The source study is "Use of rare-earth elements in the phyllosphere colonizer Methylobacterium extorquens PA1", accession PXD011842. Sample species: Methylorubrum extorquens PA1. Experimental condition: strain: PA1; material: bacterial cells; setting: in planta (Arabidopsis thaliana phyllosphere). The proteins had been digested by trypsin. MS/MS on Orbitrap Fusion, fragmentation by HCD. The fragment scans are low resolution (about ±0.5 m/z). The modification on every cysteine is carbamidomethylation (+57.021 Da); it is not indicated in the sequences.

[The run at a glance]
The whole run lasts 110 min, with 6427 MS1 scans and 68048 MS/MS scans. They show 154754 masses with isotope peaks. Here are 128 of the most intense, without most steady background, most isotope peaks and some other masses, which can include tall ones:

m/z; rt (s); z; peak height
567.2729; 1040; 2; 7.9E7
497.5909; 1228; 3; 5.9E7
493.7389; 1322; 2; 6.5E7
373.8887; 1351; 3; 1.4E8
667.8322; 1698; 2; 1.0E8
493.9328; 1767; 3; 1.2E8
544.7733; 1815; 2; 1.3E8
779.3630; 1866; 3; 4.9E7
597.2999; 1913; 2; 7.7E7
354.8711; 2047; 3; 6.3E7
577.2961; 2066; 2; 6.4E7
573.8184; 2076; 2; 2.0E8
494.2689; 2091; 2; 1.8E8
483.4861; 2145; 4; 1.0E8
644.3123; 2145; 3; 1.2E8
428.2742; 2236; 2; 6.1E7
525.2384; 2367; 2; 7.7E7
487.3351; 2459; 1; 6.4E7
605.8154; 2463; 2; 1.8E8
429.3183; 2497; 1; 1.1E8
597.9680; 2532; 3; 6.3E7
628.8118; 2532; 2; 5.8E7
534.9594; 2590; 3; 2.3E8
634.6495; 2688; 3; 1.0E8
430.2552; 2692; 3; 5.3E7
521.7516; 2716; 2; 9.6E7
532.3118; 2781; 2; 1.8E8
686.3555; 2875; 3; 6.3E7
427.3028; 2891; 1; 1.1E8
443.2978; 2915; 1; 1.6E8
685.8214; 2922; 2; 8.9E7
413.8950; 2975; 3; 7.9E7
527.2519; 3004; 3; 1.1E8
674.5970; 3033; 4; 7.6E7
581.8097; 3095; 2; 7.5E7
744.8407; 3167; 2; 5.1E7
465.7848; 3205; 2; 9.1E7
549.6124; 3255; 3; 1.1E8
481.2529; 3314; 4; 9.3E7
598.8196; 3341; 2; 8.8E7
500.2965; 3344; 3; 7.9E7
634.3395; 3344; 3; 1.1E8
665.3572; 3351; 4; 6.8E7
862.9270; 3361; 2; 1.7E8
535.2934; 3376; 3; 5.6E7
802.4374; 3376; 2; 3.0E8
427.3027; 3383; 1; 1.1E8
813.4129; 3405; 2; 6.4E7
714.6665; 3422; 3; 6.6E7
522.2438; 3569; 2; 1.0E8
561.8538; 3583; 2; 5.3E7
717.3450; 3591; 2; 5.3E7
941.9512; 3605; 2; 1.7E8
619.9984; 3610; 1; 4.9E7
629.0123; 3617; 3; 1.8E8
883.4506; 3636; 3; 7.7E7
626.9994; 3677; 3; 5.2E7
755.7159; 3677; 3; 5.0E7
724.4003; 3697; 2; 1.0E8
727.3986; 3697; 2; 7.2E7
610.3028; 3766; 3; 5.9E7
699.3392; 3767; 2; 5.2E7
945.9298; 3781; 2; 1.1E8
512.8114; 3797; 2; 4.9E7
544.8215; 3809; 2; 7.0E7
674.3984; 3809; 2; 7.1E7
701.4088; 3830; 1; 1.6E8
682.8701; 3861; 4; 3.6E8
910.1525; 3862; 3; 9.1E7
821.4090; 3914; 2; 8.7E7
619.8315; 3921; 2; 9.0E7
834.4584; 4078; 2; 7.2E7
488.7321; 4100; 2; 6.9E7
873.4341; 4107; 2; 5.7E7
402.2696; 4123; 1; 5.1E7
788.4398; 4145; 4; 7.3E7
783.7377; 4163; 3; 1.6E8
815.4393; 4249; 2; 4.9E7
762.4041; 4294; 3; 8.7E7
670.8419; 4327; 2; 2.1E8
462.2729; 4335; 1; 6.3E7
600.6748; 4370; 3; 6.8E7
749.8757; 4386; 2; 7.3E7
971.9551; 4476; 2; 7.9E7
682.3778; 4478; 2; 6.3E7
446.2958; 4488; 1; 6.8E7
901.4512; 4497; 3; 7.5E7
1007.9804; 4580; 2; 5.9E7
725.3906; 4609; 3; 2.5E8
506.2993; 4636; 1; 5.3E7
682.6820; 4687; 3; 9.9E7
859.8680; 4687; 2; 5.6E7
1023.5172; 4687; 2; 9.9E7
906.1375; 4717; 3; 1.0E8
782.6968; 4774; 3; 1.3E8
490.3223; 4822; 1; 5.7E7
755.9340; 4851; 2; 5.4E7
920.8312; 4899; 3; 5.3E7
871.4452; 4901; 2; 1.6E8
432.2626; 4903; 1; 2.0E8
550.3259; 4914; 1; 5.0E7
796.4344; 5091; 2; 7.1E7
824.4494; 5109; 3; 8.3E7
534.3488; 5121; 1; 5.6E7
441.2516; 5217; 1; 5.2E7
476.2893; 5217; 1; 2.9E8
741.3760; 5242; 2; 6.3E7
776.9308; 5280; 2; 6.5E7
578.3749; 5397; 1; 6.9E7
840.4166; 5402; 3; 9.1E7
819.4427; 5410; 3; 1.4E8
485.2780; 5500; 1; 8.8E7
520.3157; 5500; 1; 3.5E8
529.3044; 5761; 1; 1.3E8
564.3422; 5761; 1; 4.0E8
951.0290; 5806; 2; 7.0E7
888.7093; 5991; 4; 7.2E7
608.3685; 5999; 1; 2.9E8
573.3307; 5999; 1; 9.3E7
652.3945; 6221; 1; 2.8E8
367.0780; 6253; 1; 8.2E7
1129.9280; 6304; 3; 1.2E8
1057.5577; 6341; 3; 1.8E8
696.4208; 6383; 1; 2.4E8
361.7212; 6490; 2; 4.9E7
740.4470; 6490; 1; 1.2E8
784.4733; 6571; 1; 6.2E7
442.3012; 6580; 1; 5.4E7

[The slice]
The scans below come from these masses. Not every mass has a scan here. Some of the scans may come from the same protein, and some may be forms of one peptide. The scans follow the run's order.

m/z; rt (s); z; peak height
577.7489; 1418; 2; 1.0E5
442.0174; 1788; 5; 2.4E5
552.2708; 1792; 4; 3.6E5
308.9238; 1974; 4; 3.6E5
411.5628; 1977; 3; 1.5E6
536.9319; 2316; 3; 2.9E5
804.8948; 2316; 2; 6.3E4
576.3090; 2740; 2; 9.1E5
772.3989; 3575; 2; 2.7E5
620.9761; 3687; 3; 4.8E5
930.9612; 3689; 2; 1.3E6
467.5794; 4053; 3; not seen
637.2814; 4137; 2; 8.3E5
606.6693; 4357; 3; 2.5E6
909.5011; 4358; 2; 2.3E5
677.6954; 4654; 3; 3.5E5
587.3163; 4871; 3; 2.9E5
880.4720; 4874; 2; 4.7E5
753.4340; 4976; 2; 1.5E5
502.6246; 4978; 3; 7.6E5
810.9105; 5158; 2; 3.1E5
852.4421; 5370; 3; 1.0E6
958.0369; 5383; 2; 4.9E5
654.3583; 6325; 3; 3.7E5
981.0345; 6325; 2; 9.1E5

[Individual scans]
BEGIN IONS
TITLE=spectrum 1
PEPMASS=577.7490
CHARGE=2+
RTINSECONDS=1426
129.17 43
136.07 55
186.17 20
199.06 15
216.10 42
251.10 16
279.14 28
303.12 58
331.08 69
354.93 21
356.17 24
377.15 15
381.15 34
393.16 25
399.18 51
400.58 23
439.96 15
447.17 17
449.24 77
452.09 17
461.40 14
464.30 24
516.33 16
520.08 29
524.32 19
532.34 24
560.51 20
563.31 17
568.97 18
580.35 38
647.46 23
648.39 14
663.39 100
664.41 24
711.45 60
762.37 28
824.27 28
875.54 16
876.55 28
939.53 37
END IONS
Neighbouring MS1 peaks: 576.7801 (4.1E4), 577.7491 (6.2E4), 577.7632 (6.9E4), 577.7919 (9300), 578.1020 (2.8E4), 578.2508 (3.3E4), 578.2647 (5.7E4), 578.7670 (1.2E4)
Shortlist:
* YDNVMNDQR [99%]
Source protein: Protein translocase subunit SecA (secA, B7KUB4, Methylorubrum extorquens)
Explained peaks: 251.10 [a2], 279.14 [b2], 303.12 [y2], 393.16 [b3], 532.34 [y4], 568.97 [prec-H2O 2+], 663.39 [y5], 664.41 [y5 M+1], 762.37 [y6], 876.55 [y7]

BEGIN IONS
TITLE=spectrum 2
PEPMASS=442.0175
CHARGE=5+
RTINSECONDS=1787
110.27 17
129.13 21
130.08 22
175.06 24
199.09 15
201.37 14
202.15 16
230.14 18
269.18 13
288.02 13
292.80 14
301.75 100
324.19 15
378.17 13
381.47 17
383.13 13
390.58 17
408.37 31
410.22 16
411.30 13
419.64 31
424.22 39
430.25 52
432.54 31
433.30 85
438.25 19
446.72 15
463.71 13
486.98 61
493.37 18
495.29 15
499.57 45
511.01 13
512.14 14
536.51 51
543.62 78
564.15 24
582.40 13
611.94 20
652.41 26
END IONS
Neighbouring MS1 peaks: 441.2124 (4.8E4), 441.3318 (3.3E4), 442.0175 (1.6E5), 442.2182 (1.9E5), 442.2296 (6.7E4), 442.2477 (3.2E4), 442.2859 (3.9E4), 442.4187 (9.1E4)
Shortlist:
* GGHGEGSESADHLIAADGTLRR [99%]
Source protein: hydroxymethylpyrimidine kinase (thiD, A0A2N9AJC6, Methylorubrum extorquens)
Explained peaks: 175.06 [y1], 301.75 [y5 2+], 408.37 [y11 3+], 410.22 [a5], 430.25 [y8 2+], 438.25 [b5], 486.98 [y9 2+], 495.29 [b6], 499.57 [y14 3+], 543.62 [y10 2+], 564.15 [b7-H2O], 582.40 [b7 or b19-H2O 3+], 611.94 [y11 2+]

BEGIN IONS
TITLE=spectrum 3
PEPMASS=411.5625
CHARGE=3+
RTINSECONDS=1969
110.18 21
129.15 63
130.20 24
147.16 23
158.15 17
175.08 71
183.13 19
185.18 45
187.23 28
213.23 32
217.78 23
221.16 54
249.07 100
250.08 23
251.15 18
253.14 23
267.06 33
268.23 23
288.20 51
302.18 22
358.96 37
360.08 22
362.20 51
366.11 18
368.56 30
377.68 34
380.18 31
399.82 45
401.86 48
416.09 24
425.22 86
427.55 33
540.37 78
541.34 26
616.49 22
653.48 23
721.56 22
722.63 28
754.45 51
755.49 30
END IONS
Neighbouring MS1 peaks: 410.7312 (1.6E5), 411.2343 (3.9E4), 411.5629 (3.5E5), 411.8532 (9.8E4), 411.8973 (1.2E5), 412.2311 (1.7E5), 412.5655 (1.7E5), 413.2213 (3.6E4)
Shortlist:
* EHLVTLDHLR [99%]
Source protein: Protein translocase subunit SecA (secA, B7KUB4, Methylorubrum extorquens)
Explained peaks: 110.18 [H immonium], 158.15 [y1-NH3], 175.08 [y1], 213.23 [y3 2+], 249.07 [b2-H2O], 267.06 [b2], 288.20 [y2], 362.20 [b3-H2O], 377.68 [y6 2+], 380.18 [b3], 425.22 [y3], 427.55 [y7 2+], 540.37 [y4], 541.34 [y4 M+1], 653.48 [y5], 754.45 [y6], 755.49 [y6 M+1]

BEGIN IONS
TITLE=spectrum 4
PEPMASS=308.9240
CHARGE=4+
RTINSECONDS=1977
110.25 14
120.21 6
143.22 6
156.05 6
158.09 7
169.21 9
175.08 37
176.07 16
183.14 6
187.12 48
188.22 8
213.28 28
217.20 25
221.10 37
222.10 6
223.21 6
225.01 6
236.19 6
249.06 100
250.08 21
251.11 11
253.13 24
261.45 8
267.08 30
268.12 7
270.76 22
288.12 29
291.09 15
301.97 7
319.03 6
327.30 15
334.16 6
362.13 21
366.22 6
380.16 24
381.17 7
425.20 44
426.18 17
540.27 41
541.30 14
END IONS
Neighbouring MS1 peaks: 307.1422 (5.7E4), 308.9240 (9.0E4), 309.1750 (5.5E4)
Same neutral mass as scan 3, at another charge and at about the same time. Shared peaks include scan 3's b2, b3, y1, y2, y3, y3 2+ and y4.
Shortlist:
* EHLVTLDHLR [99%]
Source protein: Protein translocase subunit SecA (secA, B7KUB4, Methylorubrum extorquens)
Explained peaks: 158.09 [y1-NH3], 175.08 [y1], 213.28 [y3 2+], 249.06 [b2-H2O], 267.08 [b2], 270.76 [y4 2+], 288.12 [y2], 291.09 [b5 2+], 327.30 [y5 2+], 362.13 [b3-H2O], 380.16 [b3], 381.17 [b3 M+1], 425.20 [y3], 426.18 [y3 M+1], 540.27 [y4], 541.30 [y4 M+1]

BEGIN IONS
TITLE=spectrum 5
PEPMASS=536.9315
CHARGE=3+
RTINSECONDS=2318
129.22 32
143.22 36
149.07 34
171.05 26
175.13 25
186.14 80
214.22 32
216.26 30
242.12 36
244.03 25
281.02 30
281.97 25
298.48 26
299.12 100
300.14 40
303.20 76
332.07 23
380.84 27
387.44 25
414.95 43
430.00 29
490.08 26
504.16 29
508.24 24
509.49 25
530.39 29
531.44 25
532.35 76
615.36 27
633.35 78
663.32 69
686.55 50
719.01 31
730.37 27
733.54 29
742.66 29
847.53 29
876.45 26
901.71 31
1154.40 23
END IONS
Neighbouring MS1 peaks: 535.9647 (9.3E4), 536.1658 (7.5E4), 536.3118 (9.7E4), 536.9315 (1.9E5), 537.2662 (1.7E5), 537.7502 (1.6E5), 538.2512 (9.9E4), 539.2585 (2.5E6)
Relative to scan 1, the neutral mass is about 454.29 Da heavier. Recurring here: that scan's y2, y4, y5 and y7. Moved by the same mass: scan 1's b2 to 733.54 (b6 here), b3 to 847.53 (b7 here).
Shortlist:
* NVLKYDNVMNDQR [99%]
Source protein: Protein translocase subunit SecA (secA, B7KUB4, Methylorubrum extorquens)
Explained peaks: 175.13 [y1], 186.14 [a2], 214.22 [b2], 303.20 [y2], 430.00 [y7-H2O 2+], 530.39 [b9-H2O 2+], 532.35 [y4], 663.32 [y5], 733.54 [b6], 847.53 [b7], 876.45 [y7]

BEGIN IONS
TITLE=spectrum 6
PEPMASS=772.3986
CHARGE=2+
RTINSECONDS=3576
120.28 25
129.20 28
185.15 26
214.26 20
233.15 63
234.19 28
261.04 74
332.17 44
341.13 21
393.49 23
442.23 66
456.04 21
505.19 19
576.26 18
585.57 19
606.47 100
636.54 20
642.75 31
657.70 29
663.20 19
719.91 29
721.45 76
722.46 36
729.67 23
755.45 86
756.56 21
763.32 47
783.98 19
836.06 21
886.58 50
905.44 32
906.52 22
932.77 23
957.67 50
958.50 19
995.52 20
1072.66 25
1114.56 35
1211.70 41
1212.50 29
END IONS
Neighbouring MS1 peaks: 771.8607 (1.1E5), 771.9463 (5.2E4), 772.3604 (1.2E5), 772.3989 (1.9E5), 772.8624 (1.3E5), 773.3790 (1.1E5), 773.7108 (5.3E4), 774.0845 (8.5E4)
Shortlist:
* ESGLSIAMGNAAPAVR [90%]
Source protein: Cof-type HAD-IIB family hydrolase (KEC54_19025, A0AAX3WCF3, Methylorubrum extorquens)
Explained peaks: 442.23 [y4], 755.45 [y8], 756.56 [y8 M+1], 763.32 [prec-H2O 2+], 886.58 [y9], 957.67 [y10], 958.50 [y10 M+1]

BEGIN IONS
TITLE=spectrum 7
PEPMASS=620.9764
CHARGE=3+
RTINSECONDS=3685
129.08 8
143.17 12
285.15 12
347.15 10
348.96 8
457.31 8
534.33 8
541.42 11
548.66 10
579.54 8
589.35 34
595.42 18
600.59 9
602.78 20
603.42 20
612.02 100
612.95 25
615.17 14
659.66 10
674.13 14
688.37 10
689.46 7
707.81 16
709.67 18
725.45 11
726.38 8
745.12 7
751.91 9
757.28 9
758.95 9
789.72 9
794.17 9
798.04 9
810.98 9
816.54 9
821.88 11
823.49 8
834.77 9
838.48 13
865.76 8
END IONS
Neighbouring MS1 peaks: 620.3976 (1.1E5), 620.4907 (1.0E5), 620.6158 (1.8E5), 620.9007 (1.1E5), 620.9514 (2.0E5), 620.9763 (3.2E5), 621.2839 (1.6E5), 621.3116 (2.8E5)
Shortlist:
* AVNATALAACETVGDIER [90%]
Source protein: Acyl carrier protein (BK022_02420, A0A1S1P4T9, Methylorubrum extorquens)
Explained peaks: 143.17 [a2 or b3 2+], 285.15 [b3], 457.31 [b5], 589.35 [y5], 615.17 [prec-H2O 3+], 688.37 [y6]

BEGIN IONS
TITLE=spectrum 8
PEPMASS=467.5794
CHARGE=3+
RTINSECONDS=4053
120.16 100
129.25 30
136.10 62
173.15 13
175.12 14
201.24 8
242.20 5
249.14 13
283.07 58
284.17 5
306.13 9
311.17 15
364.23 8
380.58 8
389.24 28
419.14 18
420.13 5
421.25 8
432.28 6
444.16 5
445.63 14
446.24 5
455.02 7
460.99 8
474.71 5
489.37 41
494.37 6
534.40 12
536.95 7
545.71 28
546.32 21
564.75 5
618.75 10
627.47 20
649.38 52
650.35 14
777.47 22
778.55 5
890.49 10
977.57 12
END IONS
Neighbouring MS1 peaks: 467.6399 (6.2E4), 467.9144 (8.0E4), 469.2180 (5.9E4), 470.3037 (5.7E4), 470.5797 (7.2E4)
Shortlist:
* FYLSLKDDLMR [99%]
Source protein: Protein translocase subunit SecA (secA, B7KUB4, Methylorubrum extorquens)
Explained peaks: 120.16 [F immonium], 136.10 [Y immonium], 175.12 [y1], 283.07 [a2], 306.13 [y2], 311.17 [b2], 364.23 [y9 3+], 389.24 [y6 2+], 419.14 [y3], 420.13 [y3 M+1], 445.63 [y7 2+], 489.37 [y8 2+], 534.40 [y4], 536.95 [y9-H2O 2+], 545.71 [y9 2+], 627.47 [y10 2+], 649.38 [y5], 650.35 [y5 M+1], 777.47 [y6], 778.55 [y6 M+1], 890.49 [y7], 977.57 [y8]

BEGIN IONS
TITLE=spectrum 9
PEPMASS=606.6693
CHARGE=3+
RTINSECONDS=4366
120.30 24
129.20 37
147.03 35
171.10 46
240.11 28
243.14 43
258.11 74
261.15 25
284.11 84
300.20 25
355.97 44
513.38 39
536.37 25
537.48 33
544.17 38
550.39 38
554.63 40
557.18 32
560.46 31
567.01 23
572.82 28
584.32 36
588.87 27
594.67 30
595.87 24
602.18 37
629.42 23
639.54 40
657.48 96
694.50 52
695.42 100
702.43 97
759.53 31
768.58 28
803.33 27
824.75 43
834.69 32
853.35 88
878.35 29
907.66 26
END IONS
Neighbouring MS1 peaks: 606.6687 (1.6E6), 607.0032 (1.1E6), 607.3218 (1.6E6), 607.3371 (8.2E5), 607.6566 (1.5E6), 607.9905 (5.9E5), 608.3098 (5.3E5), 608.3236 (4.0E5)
Shortlist:
* LGLEQGEAIIHPWINK [99%]
Source protein: Protein translocase subunit SecA (secA, B7KUB4, Methylorubrum extorquens)
Explained peaks: 147.03 [y1], 171.10 [b2], 243.14 [y2-H2O], 261.15 [y2], 284.11 [b3], 560.46 [y4], 639.54 [y11 2+], 657.48 [y5], 824.75 [y14 2+], 853.35 [y15 2+], 907.66 [y7]

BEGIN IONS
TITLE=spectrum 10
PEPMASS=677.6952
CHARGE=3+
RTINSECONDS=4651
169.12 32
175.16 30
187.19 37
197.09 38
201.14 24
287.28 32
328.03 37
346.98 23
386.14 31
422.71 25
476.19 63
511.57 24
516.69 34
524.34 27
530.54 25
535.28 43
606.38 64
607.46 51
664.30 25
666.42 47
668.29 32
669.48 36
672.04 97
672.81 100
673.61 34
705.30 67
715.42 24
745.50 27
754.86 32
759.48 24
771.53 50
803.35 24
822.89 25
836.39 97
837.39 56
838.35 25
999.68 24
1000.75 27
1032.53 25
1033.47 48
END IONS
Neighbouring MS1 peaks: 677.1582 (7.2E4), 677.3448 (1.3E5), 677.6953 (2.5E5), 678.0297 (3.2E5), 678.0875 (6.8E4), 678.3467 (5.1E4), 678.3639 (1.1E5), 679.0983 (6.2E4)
Shortlist:
* HAPGIPVVLDPVMVATSGDR [99%]
Source protein: hydroxymethylpyrimidine kinase (thiD, A0A2N9AJC6, Methylorubrum extorquens)
Explained peaks: 175.16 [y1], 287.28 [b6 2+], 346.98 [y3], 476.19 [b5], 516.69 [y10 2+], 535.28 [y5], 606.38 [y6], 664.30 [b13 2+], 672.04 [prec-H2O 3+], 705.30 [y7], 771.53 [b8], 836.39 [y8], 837.39 [y8 M+1], 999.68 [b10], 1032.53 [y10]

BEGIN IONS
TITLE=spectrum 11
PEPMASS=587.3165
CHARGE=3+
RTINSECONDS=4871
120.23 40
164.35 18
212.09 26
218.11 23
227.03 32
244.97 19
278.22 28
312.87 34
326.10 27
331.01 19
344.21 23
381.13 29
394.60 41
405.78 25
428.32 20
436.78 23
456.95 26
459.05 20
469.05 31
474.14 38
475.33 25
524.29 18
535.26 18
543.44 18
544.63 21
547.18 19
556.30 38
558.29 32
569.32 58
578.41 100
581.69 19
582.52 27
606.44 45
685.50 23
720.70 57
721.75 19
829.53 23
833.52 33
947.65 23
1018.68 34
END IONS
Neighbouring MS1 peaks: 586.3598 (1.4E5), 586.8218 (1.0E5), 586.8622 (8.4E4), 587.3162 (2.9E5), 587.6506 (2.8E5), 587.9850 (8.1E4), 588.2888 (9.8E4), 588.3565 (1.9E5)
Shortlist:
* ASAAEQLAANLNFGAIAK [99%]
Source protein: Protein translocase subunit SecY (secY, A0A1S1P9L0, Methylorubrum extorquens)
Explained peaks: 120.23 [F immonium], 212.09 [b3-H2O], 218.11 [y2], 474.14 [y9 2+], 558.29 [b6], 581.69 [prec-H2O 3+], 606.44 [y6], 833.52 [y8], 947.65 [y9], 1018.68 [y10]

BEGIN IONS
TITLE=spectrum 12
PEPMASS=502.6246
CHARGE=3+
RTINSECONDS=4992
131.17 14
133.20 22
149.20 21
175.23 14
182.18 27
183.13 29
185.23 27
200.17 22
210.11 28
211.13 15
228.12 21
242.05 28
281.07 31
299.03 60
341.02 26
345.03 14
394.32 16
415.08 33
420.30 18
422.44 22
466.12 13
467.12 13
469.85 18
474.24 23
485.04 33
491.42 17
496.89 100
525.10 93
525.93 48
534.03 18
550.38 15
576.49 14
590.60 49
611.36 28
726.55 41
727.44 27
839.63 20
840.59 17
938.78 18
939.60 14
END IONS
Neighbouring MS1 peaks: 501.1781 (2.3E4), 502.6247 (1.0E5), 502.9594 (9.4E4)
Shortlist:
* QVVLQVLDHLWR [99%]
Source protein: Protein translocase subunit SecA (secA, B7KUB4, Methylorubrum extorquens)
Explained peaks: 175.23 [y1], 200.17 [a2], 210.11 [b2-H2O], 228.12 [b2], 299.03 [a3], 420.30 [y6 2+], 469.85 [y7 2+], 474.24 [y3], 496.89 [prec-H2O 3+], 534.03 [y8 2+], 550.38 [b5-H2O], 590.60 [y9 2+], 611.36 [y4], 726.55 [y5], 839.63 [y6]

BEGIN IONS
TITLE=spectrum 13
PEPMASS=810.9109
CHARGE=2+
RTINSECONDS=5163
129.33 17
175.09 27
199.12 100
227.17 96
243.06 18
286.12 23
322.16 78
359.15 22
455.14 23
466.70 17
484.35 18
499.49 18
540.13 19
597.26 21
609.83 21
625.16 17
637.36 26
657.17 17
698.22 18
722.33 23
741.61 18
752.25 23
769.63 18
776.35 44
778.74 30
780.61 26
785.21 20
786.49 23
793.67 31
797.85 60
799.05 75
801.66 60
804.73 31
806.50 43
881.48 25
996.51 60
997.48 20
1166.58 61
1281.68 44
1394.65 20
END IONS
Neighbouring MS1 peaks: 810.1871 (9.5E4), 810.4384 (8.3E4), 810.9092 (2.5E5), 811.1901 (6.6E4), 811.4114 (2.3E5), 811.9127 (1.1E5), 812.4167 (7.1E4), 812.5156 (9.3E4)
Shortlist:
* LLLDGIDEDTVDFR [99%]
Source protein: DNA topoisomerase 4 subunit A (parC, A0A1S1P850, Methylorubrum extorquens)
Explained peaks: 175.09 [y1], 199.12 [a2], 227.17 [b2], 322.16 [y2], 455.14 [b4], 484.35 [a5], 597.26 [a6], 625.16 [b6], 637.36 [y5], 698.22 [y12 2+], 722.33 [b7-H2O], 752.25 [y6], 801.66 [prec-H2O 2+], 881.48 [y7], 996.51 [y8], 997.48 [y8 M+1], 1166.58 [y10], 1281.68 [y11], 1394.65 [y12]

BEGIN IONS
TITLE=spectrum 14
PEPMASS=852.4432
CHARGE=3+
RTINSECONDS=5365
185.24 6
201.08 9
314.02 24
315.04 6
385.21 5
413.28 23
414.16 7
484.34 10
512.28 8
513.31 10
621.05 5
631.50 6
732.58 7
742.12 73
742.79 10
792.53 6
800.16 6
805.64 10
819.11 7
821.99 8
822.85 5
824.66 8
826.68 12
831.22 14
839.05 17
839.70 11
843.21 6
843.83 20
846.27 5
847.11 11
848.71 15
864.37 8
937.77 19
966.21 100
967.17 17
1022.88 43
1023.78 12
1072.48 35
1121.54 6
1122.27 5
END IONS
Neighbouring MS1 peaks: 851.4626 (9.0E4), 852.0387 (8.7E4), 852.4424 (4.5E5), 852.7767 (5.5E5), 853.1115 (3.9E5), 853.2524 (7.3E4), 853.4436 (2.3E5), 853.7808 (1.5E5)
Shortlist:
* AELVVIGFEDPQEADRALNELAR [90%]
Source protein: Membrane protein of uknown function UCP014873 (TK0001_4944, A0A2N9AW09, Methylorubrum extorquens)
Explained peaks: 201.08 [b2], 314.02 [b3], 413.28 [b4], 414.16 [b4 M+1], 484.34 [a5], 512.28 [b5], 742.12 [y13 2+], 864.37 [y15 2+], 937.77 [y16 2+], 966.21 [y17 2+], 1022.88 [y18 2+], 1072.48 [y19 2+], 1121.54 [y20 2+]

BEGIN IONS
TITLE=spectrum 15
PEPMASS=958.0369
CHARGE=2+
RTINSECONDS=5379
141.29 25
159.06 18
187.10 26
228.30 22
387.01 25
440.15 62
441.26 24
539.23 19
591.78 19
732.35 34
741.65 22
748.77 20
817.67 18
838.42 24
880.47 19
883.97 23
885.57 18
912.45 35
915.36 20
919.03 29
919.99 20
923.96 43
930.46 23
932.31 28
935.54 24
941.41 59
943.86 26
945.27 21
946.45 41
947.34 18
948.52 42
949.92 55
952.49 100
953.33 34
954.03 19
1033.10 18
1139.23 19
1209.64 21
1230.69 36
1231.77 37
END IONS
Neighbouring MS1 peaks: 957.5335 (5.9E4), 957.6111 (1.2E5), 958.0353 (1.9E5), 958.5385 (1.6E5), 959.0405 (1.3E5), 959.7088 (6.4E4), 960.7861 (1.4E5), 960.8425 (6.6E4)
Shortlist:
* SVAEAVQPNTSALFILVR [60%]
* another sequence or form [40%]
Source protein: Membrane protein of uknown function UCP014873 (TK0001_4944, A0A2N9AW09, Methylorubrum extorquens), if the peptide is right
Explained peaks: 159.06 [a2], 187.10 [b2], 387.01 [b4 or y3], 440.15 [b5-H2O], 441.26 [b5-H2O M+1], 539.23 [b6-H2O], 949.92 [prec-NH3 2+], 1230.69 [y11]

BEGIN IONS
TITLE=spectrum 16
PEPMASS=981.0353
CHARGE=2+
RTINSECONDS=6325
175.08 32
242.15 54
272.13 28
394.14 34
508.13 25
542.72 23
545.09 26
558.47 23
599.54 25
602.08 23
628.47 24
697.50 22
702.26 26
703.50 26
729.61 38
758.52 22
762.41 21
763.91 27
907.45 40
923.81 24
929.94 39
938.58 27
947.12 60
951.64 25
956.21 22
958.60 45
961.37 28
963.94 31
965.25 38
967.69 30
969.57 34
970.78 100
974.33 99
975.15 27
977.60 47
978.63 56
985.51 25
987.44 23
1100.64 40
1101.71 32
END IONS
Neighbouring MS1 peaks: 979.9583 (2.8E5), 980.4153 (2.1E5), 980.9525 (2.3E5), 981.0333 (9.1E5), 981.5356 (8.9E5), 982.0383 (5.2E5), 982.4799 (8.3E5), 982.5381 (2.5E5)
Shortlist:
* LQTEYLIDLEDAVVAIR [90%]
Source protein: Membrane protein of uknown function UCP014873 (TK0001_4944, A0A2N9AW09, Methylorubrum extorquens)
Explained peaks: 175.08 [y1], 242.15 [b2], 628.47 [y6], 985.51 [y9], 1100.64 [y10], 1101.71 [y10 M+1]

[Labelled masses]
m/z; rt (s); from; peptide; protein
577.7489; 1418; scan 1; YDNVMNDQR; secA
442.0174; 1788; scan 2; GGHGEGSESADHLIAADGTLRR; thiD
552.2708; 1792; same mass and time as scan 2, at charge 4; GGHGEGSESADHLIAADGTLRR; thiD
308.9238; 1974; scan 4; EHLVTLDHLR; secA
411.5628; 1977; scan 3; EHLVTLDHLR; secA
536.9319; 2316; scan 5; NVLKYDNVMNDQR; secA
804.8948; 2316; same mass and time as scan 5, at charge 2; NVLKYDNVMNDQR; secA
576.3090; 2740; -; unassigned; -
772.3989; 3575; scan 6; ESGLSIAMGNAAPAVR; Cof-type HAD-IIB family hydrolase (A0AAX3WCF3)
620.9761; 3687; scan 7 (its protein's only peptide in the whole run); AVNATALAACETVGDIER; Acyl carrier protein (A0A1S1P4T9) (rests on one peptide)
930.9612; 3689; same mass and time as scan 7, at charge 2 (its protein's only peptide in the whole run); AVNATALAACETVGDIER; Acyl carrier protein (A0A1S1P4T9) (rests on one peptide)
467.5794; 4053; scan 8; FYLSLKDDLMR; secA
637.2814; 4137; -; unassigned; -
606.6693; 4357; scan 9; LGLEQGEAIIHPWINK; secA
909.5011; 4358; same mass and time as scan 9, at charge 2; LGLEQGEAIIHPWINK; secA
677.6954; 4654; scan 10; HAPGIPVVLDPVMVATSGDR; thiD
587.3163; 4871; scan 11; ASAAEQLAANLNFGAIAK; secY
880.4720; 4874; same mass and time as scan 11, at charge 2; ASAAEQLAANLNFGAIAK; secY
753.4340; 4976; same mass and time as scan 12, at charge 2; QVVLQVLDHLWR; secA
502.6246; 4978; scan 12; QVVLQVLDHLWR; secA
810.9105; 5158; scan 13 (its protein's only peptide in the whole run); LLLDGIDEDTVDFR; parC (rests on one peptide)
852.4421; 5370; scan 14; AELVVIGFEDPQEADRALNELAR; Membrane protein of uknown function UCP014873 (A0A2N9AW09)
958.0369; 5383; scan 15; SVAEAVQPNTSALFILVR (uncertain); Membrane protein of uknown function UCP014873 (A0A2N9AW09), if the peptide is right
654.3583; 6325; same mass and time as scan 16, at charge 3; LQTEYLIDLEDAVVAIR; Membrane protein of uknown function UCP014873 (A0A2N9AW09)
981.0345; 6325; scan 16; LQTEYLIDLEDAVVAIR; Membrane protein of uknown function UCP014873 (A0A2N9AW09)

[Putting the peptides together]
- Scans 1, 3, 4, 5, 8, 9 and 12: 6 peptides of Protein translocase subunit SecA (secA, B7KUB4, Methylorubrum extorquens). These scans cover residues 619-629, 643-658, 677-689 and 797-818 of its 970 residues.
- Scans 2 and 10: 2 peptides of hydroxymethylpyrimidine kinase (thiD, A0A2N9AJC6, Methylorubrum extorquens). These scans cover residues 96-115 and 177-198 of its 268 residues.
- Scans 14 and 16: 2 peptides of Membrane protein of uknown function UCP014873 (TK0001_4944, A0A2N9AW09, Methylorubrum extorquens). These scans cover residues 9-48 of its 209 residues. Scan 15 may belong here too.